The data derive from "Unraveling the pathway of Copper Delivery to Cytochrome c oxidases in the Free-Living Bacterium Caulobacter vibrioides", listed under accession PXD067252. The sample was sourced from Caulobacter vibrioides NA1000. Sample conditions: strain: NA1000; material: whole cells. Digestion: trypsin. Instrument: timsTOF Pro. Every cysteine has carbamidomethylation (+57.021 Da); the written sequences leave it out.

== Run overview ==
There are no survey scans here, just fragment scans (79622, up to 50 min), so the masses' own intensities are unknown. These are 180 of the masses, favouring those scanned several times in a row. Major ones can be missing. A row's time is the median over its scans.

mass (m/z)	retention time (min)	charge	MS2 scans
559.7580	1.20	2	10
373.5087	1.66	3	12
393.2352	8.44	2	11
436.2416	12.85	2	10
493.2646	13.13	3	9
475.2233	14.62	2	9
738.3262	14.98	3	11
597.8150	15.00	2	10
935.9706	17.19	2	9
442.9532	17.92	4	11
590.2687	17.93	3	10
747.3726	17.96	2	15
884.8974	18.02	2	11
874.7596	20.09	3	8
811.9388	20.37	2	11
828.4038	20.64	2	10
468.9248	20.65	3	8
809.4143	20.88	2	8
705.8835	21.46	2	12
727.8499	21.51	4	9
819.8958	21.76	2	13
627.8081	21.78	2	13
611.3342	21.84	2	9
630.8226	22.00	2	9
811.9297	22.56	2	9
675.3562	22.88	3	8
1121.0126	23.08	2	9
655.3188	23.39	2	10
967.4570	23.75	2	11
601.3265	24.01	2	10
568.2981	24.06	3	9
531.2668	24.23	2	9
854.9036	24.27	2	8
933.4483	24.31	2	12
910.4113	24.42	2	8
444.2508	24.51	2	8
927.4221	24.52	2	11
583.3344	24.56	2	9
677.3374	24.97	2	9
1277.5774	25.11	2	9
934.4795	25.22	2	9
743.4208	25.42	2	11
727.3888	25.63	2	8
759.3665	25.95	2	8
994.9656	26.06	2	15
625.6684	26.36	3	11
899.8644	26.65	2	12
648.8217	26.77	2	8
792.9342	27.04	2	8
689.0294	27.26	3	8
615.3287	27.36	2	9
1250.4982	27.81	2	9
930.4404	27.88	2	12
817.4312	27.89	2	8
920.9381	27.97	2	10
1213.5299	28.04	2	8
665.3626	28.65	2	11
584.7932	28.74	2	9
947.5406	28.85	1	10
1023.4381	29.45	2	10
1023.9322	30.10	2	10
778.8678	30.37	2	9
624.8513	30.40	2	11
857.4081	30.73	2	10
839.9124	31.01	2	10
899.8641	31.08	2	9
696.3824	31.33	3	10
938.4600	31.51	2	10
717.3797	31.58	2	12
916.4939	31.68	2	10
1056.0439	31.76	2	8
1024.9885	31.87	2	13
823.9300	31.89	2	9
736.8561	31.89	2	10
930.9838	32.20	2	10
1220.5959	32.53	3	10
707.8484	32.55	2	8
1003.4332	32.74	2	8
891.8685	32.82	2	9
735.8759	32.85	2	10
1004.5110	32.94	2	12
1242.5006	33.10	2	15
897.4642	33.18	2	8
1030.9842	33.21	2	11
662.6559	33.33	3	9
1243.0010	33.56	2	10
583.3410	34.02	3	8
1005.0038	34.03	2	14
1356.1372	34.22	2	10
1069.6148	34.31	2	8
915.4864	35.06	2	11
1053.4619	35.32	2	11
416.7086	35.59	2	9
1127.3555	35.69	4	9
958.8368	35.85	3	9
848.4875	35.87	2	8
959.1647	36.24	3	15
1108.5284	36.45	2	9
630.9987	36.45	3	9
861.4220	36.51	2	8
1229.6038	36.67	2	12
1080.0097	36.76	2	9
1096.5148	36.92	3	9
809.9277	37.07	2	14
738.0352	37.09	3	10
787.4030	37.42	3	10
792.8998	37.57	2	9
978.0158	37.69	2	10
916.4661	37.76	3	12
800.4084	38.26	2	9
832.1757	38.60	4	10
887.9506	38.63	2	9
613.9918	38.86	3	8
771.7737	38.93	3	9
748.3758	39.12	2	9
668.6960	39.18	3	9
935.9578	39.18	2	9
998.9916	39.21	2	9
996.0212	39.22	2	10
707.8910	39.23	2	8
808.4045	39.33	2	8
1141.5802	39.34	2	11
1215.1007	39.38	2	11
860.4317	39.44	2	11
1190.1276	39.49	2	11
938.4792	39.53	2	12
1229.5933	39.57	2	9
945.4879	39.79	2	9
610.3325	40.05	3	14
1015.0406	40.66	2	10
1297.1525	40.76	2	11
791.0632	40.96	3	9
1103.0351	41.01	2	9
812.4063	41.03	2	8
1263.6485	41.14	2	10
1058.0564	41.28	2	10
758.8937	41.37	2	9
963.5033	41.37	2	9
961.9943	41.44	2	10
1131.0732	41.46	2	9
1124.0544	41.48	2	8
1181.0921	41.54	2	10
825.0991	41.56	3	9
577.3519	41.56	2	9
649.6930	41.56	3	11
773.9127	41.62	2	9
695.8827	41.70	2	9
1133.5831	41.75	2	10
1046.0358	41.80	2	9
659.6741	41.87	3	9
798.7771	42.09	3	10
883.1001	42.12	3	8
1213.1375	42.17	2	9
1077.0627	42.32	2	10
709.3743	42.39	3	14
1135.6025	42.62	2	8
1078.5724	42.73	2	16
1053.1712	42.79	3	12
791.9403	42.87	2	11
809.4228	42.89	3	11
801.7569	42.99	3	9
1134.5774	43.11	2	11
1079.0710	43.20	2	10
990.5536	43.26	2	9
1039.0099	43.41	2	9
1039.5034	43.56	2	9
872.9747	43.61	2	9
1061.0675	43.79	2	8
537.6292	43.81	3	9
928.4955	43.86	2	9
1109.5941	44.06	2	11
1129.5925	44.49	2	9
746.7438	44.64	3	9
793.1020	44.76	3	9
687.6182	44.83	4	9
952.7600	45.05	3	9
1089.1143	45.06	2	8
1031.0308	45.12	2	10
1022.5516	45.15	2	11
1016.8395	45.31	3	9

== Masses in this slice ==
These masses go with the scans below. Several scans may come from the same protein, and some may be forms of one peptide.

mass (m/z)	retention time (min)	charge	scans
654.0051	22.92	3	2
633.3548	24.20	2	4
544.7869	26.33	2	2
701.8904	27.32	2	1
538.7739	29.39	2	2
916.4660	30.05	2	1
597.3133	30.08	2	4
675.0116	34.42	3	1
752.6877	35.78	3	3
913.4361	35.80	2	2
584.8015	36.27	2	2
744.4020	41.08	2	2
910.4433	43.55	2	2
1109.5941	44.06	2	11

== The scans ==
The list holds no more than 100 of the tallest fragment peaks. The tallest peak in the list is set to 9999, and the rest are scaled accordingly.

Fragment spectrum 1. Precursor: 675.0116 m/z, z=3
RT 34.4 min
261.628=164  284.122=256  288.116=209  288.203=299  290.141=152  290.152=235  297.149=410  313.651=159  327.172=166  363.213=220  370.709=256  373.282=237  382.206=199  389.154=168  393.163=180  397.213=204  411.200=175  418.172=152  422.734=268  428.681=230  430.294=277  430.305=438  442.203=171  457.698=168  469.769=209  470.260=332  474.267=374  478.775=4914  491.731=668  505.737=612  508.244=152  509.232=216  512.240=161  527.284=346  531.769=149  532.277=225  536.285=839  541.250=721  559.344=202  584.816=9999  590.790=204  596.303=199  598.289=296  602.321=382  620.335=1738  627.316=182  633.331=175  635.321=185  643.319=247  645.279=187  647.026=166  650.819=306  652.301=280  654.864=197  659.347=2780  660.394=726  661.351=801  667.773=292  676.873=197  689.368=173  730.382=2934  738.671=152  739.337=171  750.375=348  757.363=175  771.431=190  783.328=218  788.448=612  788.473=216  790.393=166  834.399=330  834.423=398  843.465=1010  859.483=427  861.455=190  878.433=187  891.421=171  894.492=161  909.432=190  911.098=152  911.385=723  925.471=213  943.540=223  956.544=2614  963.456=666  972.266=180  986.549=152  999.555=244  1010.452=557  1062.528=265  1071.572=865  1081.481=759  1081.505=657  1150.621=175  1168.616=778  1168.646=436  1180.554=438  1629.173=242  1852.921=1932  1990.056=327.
Candidate peptides: {"AVPQTHGMMAGVIAGQEGLR": "99%"}
Fragment matches:
730.382: y7
659.347: y6
1852.921: y18
843.465: y8
1081.481: b11
541.250: b11^2
1180.554: b12
602.321: y5
474.267: y4
527.284: y11-NH3^2
288.203: y2
999.555: y10
590.790: b12^2
878.433: y17^2

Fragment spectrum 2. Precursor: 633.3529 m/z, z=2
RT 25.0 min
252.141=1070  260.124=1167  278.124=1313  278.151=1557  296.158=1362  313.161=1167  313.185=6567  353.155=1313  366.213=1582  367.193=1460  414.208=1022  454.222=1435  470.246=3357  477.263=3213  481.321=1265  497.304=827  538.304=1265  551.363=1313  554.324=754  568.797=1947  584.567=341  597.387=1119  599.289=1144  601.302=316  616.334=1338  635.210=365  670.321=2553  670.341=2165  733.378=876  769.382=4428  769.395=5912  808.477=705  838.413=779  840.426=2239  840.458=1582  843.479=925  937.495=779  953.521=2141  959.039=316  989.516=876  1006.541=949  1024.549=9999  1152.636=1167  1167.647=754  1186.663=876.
Candidate peptides: {"IQALAVAETGHR": "99%"}
Fragment matches:
1024.549: y10
313.185: b3
769.395: y7
470.246: y4
477.263: y9^2
670.321: y6
840.426: y8
953.521: y9
296.158: b3-NH3
599.289: y5
1006.541: y10-H2O
497.304: b5
937.495: b10-NH3

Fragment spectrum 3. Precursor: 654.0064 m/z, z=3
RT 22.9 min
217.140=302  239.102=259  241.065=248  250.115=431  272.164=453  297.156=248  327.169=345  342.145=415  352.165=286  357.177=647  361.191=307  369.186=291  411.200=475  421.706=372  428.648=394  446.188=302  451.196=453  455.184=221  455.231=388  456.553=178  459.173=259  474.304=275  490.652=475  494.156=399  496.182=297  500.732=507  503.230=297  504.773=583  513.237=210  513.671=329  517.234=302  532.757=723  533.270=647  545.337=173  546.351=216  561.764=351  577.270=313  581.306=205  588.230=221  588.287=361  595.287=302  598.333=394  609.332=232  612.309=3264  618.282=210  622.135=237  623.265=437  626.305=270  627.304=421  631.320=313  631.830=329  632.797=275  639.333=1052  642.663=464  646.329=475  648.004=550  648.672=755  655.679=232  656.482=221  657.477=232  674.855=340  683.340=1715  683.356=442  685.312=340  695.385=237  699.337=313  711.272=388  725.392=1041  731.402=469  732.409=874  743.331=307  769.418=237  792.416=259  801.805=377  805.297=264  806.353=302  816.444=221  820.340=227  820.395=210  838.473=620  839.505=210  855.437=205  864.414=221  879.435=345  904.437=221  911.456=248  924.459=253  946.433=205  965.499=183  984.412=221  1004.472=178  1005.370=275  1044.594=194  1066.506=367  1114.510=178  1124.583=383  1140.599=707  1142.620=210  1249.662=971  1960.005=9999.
Candidate peptides: {"RPDGSIVITSNHAPGEGPR": "90%"}
Fragment matches:
612.309: y6
683.340: y7
639.333: b12^2
725.392: b7
1140.599: b11
838.473: b8
504.773: b10-H2O^2
648.004: precursor-H2O^3
561.764: y11^2
674.855: b13^2
595.287: y6-NH3
369.186: b3
352.165: b3-NH3
513.237: b5
820.395: y8
1004.472: y10-NH3
Probable co-eluting peptide: LENAM(+15.99)GEAVISR/2 at m/z 653.33, with b3 357.177, y4 474.304, y5 545.337, y7 731.402

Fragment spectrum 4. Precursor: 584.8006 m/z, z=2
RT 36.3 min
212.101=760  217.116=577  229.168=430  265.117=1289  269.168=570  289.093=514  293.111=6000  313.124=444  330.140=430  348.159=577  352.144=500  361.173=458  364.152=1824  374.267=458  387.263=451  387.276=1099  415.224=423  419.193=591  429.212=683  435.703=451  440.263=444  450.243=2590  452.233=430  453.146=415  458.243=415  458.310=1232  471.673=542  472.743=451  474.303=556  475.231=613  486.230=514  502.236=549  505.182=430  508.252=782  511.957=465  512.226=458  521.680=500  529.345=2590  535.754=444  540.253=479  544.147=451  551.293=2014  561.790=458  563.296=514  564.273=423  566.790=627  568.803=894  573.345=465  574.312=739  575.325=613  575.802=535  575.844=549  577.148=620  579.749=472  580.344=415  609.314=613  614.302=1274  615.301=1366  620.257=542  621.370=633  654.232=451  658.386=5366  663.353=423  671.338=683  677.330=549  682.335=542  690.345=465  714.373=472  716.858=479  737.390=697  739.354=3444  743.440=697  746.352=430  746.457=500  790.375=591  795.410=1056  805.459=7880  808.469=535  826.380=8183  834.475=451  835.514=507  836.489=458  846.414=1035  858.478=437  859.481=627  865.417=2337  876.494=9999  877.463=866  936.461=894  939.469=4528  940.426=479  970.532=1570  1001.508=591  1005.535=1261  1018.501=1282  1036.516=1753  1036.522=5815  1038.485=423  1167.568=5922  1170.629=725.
Candidate peptides: {"YEAFEAAVLR": "99%"}
Fragment matches:
876.494: y8
805.459: y7
293.111: b2
658.386: y6
529.345: y5
364.152: b3
265.117: a2
1005.535: y9
458.310: y4
387.276: y3
859.481: y8-NH3
419.193: int(AFEA)
575.802: precursor-H2O^2
858.478: y8-H2O
Probable co-eluting peptide: MPLSGMTGFAR/2 at m/z 584.29, with y4 450.243, y5 551.293, y6 682.335, y7 739.354, y9 939.469, y10 1036.522

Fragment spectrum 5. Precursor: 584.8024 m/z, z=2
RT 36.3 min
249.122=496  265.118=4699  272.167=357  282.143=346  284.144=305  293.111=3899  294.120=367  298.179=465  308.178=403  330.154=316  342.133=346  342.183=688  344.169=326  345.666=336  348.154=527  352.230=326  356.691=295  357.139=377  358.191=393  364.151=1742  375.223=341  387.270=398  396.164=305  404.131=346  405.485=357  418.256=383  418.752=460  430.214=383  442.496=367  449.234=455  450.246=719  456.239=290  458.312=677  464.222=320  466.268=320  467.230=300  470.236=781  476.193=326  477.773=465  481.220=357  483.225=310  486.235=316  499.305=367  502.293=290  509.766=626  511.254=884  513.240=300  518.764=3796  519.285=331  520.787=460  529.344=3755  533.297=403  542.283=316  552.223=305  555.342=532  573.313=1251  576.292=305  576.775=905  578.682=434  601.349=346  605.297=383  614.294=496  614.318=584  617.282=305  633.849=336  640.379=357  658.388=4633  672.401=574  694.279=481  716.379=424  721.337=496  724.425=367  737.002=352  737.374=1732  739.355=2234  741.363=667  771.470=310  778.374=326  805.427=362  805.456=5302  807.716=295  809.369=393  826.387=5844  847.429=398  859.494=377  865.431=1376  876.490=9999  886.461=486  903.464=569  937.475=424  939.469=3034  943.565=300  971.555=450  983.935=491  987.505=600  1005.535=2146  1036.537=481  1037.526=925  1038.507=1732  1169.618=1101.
Same precursor as scan 4 and at about the same time. Recurring here: that scan's b3, y3, y4, y5, y6, y7, y8 and y9.
Candidate peptides: {"YEAFEAAVLR": "99%"}
Fragment matches:
876.490: y8
805.456: y7
265.118: a2
658.388: y6
293.111: b2
529.344: y5
1005.535: y9
364.151: b3
458.312: y4
348.154: int(EAF)
387.270: y3
640.379: y6-H2O
576.292: precursor-NH3^2
Probable co-eluting peptide: MPLSGMTGFAR/2 at m/z 584.29, with b3 342.183, y4 450.246, b5 486.235, b6 617.282, y7 739.355, y8 826.387, y9 939.469

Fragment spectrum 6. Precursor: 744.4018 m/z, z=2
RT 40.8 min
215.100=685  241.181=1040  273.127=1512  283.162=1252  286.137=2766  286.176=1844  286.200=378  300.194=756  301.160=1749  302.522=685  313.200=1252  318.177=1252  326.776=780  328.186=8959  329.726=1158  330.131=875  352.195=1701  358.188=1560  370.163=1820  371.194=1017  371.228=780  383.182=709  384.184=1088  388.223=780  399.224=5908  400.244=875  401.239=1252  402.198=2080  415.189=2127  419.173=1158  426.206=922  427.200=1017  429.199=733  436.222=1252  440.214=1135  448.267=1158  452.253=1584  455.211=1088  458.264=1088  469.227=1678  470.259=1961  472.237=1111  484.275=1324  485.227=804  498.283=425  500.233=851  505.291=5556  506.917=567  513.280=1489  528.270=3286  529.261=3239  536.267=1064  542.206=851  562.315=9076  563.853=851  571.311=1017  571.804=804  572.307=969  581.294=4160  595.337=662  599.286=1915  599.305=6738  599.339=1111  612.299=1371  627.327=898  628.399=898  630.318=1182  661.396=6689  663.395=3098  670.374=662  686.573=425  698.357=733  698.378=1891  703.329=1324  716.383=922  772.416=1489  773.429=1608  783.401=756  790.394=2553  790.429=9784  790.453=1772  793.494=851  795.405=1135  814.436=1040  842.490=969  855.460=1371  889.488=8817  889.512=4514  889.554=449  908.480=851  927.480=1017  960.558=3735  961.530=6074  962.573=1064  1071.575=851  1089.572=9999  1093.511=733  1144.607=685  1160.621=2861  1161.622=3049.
Candidate peptides: {"DVLAEAVEVGGSTLK": "99%"}
Fragment matches:
1089.572: y11
790.429: y8
562.315: y6
328.186: b3
889.488: y9
599.305: b6
661.396: y7
399.224: b4
505.291: y5
581.294: b6-H2O
528.270: b5
1161.622: y12 isotope
1160.621: y12
286.137: int(EVG)
698.378: b7
772.416: y8-H2O
371.194: int(AEAV)
571.311: a6
572.307: y12-NH3^2
908.480: b9-H2O
1071.575: y11-H2O
571.804: y12-H2O^2
371.228: a4
300.194: a3
429.199: int(EAVE)
215.100: b2
670.374: a7

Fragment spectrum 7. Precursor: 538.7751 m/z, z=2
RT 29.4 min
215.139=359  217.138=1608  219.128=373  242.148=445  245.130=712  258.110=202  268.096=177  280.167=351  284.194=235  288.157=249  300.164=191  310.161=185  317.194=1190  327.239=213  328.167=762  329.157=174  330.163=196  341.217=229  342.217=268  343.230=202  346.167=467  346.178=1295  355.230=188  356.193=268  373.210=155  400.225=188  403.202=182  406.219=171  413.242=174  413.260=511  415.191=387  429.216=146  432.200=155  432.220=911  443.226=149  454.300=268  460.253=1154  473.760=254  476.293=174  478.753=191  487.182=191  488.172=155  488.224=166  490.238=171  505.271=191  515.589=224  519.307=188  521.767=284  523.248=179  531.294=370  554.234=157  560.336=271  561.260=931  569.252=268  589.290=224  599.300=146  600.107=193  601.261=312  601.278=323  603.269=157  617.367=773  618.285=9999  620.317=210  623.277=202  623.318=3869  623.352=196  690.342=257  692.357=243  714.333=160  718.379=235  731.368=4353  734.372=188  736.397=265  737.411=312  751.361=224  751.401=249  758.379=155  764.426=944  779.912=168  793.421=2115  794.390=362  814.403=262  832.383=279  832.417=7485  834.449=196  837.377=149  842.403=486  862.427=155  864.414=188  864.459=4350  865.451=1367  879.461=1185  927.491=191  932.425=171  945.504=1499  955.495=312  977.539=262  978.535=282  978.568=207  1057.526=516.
Candidate peptides: {"MLTLGEDAAR": "99%"}
Fragment matches:
618.285: y6
832.417: y8
731.368: y7
217.138: a2
945.504: y9
346.178: b3
317.194: y3
561.260: y5
432.220: y4
328.167: b3-H2O
245.130: b2
415.191: y4-NH3
215.139: int(LT)
601.261: y6-NH3
814.403: y8-H2O
258.110: int(DAA)
300.164: y3-NH3
927.491: y9-H2O
714.333: y7-NH3
Probable co-eluting peptide: VIAGIYSPTR/2 at m/z 538.81, with b3 284.194, b4 341.217, b5 454.300, y4 460.253, b6 617.367, y5 623.318, y6 736.397, y7 793.421, y8 864.459, y9 977.539

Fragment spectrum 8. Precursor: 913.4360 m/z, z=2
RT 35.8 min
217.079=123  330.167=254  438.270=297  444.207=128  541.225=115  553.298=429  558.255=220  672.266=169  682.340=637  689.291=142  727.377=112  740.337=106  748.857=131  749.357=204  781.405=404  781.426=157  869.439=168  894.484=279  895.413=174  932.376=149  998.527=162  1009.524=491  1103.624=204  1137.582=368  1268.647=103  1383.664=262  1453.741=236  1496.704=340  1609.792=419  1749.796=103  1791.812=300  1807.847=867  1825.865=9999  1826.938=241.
Candidate peptides: {"SELNNMQDLVEDYKK": "99%"}
Fragment matches:
1825.865: precursor
682.340: y5
1009.524: y8
553.298: y4
1609.792: y13
781.405: y6
1137.582: y9
1496.704: y12
438.270: y3
894.484: y7
330.167: b3
558.255: b5
749.357: y12^2 isotope
672.266: b6-NH3
932.376: b8
689.291: b6
748.857: y12^2
444.207: b4
217.079: b2
541.225: b5-NH3
740.337: y12-NH3^2

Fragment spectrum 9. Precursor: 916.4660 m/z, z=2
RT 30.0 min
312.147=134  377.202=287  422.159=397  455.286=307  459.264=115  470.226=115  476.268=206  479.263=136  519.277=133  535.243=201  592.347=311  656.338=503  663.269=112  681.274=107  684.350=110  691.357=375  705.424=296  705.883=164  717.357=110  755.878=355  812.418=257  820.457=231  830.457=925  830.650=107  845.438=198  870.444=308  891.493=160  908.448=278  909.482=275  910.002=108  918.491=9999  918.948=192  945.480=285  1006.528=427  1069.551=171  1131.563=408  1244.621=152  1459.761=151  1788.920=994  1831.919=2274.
Candidate peptides: {"YEELQ(+0.98)VTVGRHGDSLK": "25%", "YEELQVTVGR(+0.98)HGDSLK": "15%", "none of these": "60%"}
Fragment matches (top candidate):
1831.919: precursor
656.338: y6
422.159: b3
535.243: b4
705.883: y13^2
519.277: y5

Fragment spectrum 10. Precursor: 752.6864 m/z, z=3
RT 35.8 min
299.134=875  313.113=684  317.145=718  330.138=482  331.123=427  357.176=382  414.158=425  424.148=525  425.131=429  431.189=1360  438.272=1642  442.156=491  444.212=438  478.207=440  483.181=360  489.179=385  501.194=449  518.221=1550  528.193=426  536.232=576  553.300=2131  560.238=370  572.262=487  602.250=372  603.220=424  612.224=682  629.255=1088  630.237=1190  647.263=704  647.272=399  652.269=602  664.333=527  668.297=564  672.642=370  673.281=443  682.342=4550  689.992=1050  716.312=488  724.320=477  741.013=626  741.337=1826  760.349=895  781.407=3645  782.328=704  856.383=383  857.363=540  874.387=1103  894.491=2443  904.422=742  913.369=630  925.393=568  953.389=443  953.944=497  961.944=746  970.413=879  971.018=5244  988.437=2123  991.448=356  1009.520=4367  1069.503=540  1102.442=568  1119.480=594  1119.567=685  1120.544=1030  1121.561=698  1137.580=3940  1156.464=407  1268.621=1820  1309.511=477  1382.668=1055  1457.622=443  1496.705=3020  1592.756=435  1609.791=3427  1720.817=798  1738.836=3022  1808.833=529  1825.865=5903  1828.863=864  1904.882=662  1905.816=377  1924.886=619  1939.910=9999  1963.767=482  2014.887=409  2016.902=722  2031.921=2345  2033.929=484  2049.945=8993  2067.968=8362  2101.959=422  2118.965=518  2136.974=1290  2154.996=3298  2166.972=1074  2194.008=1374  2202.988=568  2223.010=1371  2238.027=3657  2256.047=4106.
Against scan 8, this peptide measures about 430.18 Da heavier. The peaks in common include that scan's y4, y5, y6, y7, y8, y9, y12 and y13. Moved by the same mass: that scan's b2 to 647.263 (b6 here), b3 to 760.349 (b7 here), b4 to 874.387 (b8 here), b5 to 988.437 (b9 here), b6 to 1119.480 (b10 here).
Candidate peptides: {"TSQNSELNNMQDLVEDYKK": "99%"}
Fragment matches:
1939.910: y16
2049.945: y17-H2O
2067.968: y17
1825.865: y15
682.342: y5
1009.520: y8
2256.047: precursor
1137.580: y9
781.407: y6
1609.791: y13
2154.996: y18
1738.836: y14
1496.705: y12
894.491: y7
553.300: y4
988.437: b9
1268.621: y10
438.272: y3
518.221: b5
431.189: b4
2136.974: y18-H2O
630.237: b6-NH3
874.387: b8
629.255: b6-H2O
1382.668: y11
689.992: y17^3
1120.544: y9-NH3
760.349: b7
299.134: b3-H2O
1720.817: y14-H2O
961.944: y16-NH3^2
317.145: b3
647.263: b6
1119.567: y9-H2O
313.113: int(NSE-H2O)
1119.480: b10
536.232: int(EDYK)
1102.442: b10-NH3
857.363: b8-NH3
1808.833: y15-NH3
664.333: y5-H2O
501.194: b5-NH3
1457.622: b13-H2O
444.212: int(NSEL)
1592.756: y13-NH3
331.123: int(NSE)
414.158: b4-NH3
489.179: int(NMQD)
856.383: b8-H2O
357.176: int(ELN)

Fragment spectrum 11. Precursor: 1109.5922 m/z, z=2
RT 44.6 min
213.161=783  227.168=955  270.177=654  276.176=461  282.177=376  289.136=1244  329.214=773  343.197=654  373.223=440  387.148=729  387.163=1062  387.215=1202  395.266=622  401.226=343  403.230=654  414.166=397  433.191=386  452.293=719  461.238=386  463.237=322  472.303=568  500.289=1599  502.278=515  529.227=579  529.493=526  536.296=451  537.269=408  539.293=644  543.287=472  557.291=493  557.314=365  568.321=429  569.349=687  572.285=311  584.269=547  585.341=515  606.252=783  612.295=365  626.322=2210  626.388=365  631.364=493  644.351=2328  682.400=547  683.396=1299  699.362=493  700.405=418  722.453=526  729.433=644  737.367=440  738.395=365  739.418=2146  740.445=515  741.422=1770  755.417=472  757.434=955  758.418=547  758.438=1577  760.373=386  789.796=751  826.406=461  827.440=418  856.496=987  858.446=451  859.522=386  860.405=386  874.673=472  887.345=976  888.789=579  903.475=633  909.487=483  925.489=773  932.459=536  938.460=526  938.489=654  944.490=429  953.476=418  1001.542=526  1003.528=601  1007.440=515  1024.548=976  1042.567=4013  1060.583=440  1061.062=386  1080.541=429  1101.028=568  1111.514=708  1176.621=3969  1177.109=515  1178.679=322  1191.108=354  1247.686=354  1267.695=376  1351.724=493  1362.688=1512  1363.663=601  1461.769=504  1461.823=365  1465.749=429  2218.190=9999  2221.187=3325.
Candidate peptides: unidentified

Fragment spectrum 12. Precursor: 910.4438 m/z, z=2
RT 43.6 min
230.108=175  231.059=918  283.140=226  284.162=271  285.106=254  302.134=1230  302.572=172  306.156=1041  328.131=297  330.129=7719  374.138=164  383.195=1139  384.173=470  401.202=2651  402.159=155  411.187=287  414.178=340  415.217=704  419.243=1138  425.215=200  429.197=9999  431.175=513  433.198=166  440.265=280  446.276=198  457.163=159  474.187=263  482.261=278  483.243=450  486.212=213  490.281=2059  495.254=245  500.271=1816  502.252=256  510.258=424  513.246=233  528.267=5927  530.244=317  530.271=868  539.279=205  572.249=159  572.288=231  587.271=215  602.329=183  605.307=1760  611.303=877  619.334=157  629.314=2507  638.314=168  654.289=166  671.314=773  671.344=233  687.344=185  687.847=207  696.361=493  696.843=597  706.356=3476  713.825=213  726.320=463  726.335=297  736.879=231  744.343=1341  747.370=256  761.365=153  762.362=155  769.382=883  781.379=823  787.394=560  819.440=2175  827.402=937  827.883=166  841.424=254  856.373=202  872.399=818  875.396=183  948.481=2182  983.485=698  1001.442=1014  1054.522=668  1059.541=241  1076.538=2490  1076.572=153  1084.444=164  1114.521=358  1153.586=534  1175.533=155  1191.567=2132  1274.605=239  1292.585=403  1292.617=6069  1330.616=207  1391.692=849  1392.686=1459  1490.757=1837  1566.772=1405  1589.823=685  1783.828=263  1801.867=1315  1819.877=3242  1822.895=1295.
Candidate peptides: none found

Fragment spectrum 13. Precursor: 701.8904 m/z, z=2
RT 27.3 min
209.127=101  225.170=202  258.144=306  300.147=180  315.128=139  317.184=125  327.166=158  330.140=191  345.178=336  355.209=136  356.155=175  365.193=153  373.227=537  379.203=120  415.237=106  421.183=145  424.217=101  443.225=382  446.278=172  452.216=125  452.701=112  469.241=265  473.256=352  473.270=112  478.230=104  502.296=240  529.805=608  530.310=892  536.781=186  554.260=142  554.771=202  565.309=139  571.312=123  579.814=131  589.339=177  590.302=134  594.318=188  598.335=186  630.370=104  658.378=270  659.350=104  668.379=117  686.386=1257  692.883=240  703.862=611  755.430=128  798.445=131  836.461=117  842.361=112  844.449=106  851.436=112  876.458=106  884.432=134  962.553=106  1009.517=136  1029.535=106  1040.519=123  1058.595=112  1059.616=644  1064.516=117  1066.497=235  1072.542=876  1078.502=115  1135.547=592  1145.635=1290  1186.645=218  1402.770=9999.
Candidate peptides: {"SGISPFKPSGNIAK": "99%"}
Fragment matches:
1402.770: precursor
1145.635: y11
686.386: y7
1072.542: b11
529.805: y10^2
373.227: int(PFK)
345.178: b4
258.144: b3
658.378: y13^2
469.241: int(PSGNI)
502.296: y5
692.883: precursor-H2O^2
536.781: b11^2
589.339: y6
356.155: int(PSGN)
327.166: b4-H2O
317.184: a4
571.312: y6-H2O
668.379: y7-H2O
1058.595: y10
424.217: b5-H2O

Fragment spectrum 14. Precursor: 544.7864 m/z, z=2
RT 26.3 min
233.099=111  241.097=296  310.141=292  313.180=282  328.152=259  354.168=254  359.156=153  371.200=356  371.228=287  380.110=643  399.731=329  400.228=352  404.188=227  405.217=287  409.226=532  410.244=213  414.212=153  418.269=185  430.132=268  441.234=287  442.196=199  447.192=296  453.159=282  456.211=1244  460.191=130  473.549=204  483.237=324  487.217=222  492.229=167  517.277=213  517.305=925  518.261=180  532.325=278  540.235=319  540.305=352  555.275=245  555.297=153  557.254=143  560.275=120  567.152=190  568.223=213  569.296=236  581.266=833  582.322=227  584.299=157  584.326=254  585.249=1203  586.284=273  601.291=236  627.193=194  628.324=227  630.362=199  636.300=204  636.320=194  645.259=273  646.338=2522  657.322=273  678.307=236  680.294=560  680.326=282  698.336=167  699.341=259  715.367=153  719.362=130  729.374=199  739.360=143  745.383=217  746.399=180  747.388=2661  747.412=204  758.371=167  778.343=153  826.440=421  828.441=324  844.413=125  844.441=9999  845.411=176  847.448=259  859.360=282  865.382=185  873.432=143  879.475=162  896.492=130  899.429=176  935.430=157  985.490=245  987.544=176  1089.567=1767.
Candidate peptides: {"MIPTEQELK": "99%"}
Fragment matches:
844.441: y7
747.388: y6
646.338: y5
456.211: int(PTEQ)
585.249: int(PTEQE)
517.305: y4
826.440: y7-H2O
310.141: int(PTE-H2O)
371.228: y3-H2O
441.234: int(IPTE)
328.152: int(PTE)
628.324: y5-H2O
729.374: y6-H2O
698.336: int(PTEQEL)
359.156: int(TEQ)
414.212: y7-NH3^2

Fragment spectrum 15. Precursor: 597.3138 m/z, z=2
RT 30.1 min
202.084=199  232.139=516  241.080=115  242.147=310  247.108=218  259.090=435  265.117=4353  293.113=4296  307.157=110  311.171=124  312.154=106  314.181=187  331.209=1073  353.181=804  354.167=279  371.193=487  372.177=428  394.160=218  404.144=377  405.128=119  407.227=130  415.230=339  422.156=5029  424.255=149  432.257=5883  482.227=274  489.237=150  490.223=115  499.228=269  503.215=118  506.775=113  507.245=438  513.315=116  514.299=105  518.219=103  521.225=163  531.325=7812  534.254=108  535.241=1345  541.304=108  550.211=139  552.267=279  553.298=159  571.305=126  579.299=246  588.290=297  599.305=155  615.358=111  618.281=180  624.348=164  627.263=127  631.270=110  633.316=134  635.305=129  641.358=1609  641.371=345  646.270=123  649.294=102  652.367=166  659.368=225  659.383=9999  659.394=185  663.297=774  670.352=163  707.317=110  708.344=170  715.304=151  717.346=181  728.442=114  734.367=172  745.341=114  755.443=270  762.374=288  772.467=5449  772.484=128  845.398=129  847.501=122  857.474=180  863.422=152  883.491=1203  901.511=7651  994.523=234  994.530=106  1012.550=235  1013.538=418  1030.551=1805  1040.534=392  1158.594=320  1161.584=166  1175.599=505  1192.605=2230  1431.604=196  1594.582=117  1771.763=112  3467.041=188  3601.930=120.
Candidate peptides: {"YEELQVTVGR": "99%"}
Fragment matches:
659.383: y6
531.325: y5
901.511: y8
432.257: y4
772.467: y7
422.156: b3
265.117: a2
293.113: b2
1030.551: y9
535.241: b4
883.491: y8-H2O
331.209: y3
353.181: int(ELQ-H2O)
663.297: b5
232.139: y2
371.193: int(ELQ)
507.245: a4
259.090: int(EE)
372.177: int(EEL)
404.144: b3-H2O
641.371: y6-H2O
415.230: y4-NH3
762.374: b6
354.167: int(EEL-H2O)
755.443: y7-NH3
1012.550: y9-H2O
394.160: a3
314.181: y3-NH3
734.367: a6
863.422: b7
635.305: a5
845.398: b7-H2O
646.270: b5-NH3
513.315: y5-H2O
241.080: int(EE-H2O)
745.341: b6-NH3
506.775: y9-H2O^2
514.299: y5-NH3

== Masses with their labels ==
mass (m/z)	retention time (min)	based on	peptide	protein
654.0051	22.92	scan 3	RPDGSIVITSNHAPGEGPR	Feruloyl-CoA synthetase (A0A0H3CBL8)
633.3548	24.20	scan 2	IQALAVAETGHR	Feruloyl-CoA synthetase (A0A0H3CBL8)
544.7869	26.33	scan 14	MIPTEQELK	FecCD-family transporter protein (A0A0H3C6W6)
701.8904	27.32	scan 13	SGISPFKPSGNIAK	mutM
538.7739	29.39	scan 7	MLTLGEDAAR	FecCD-family transporter protein (A0A0H3C6W6)
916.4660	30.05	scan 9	YEELQ(+0.98)VTVGRHGDSLK (only a guess)	KRT2 of Homo sapiens (or a close relative), a contaminant, if the peptide is right
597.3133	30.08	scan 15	YEELQVTVGR	KRT2 of Homo sapiens (or a close relative), a contaminant
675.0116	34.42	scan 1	AVPQTHGMMAGVIAGQEGLR	Feruloyl-CoA synthetase (A0A0H3CBL8)
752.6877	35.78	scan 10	TSQNSELNNMQDLVEDYKK	KRT2 of Homo sapiens (or a close relative), a contaminant
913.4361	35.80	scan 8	SELNNMQDLVEDYKK	KRT2 of Homo sapiens (or a close relative), a contaminant
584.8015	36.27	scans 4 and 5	YEAFEAAVLR	Transcriptional regulator, AsnC family (Q9A4E7)
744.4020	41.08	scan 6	DVLAEAVEVGGSTLK	mutM
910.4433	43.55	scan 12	unassigned	-
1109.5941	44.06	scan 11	unassigned	-

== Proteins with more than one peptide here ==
- Scans 1, 2 and 3: 3 peptides of Feruloyl-CoA synthetase (CCNA_03446, A0A0H3CBL8). These scans cover residues 33-51, 239-258 and 368-379 of its 621 residues.
- Scans 6 and 13: 2 peptides of Formamidopyrimidine-DNA glycosylase (mutM, B8GVY4). These scans cover residues 195-208 and 220-234 of its 287 residues.
- Scans 7 and 14: 2 peptides of FecCD-family transporter protein (CCNA_01250, A0A0H3C6W6). These scans cover residues 229-238 and 312-320 of its 346 residues.
- Scans 8, 10 and 15: 3 peptides of Keratin, type II cytoskeletal 2 epidermal (KRT2, P35908, Homo sapiens), a common contaminant. These scans cover residues 248-266 and 375-384 of its 639 residues. Scan 9 may belong here too.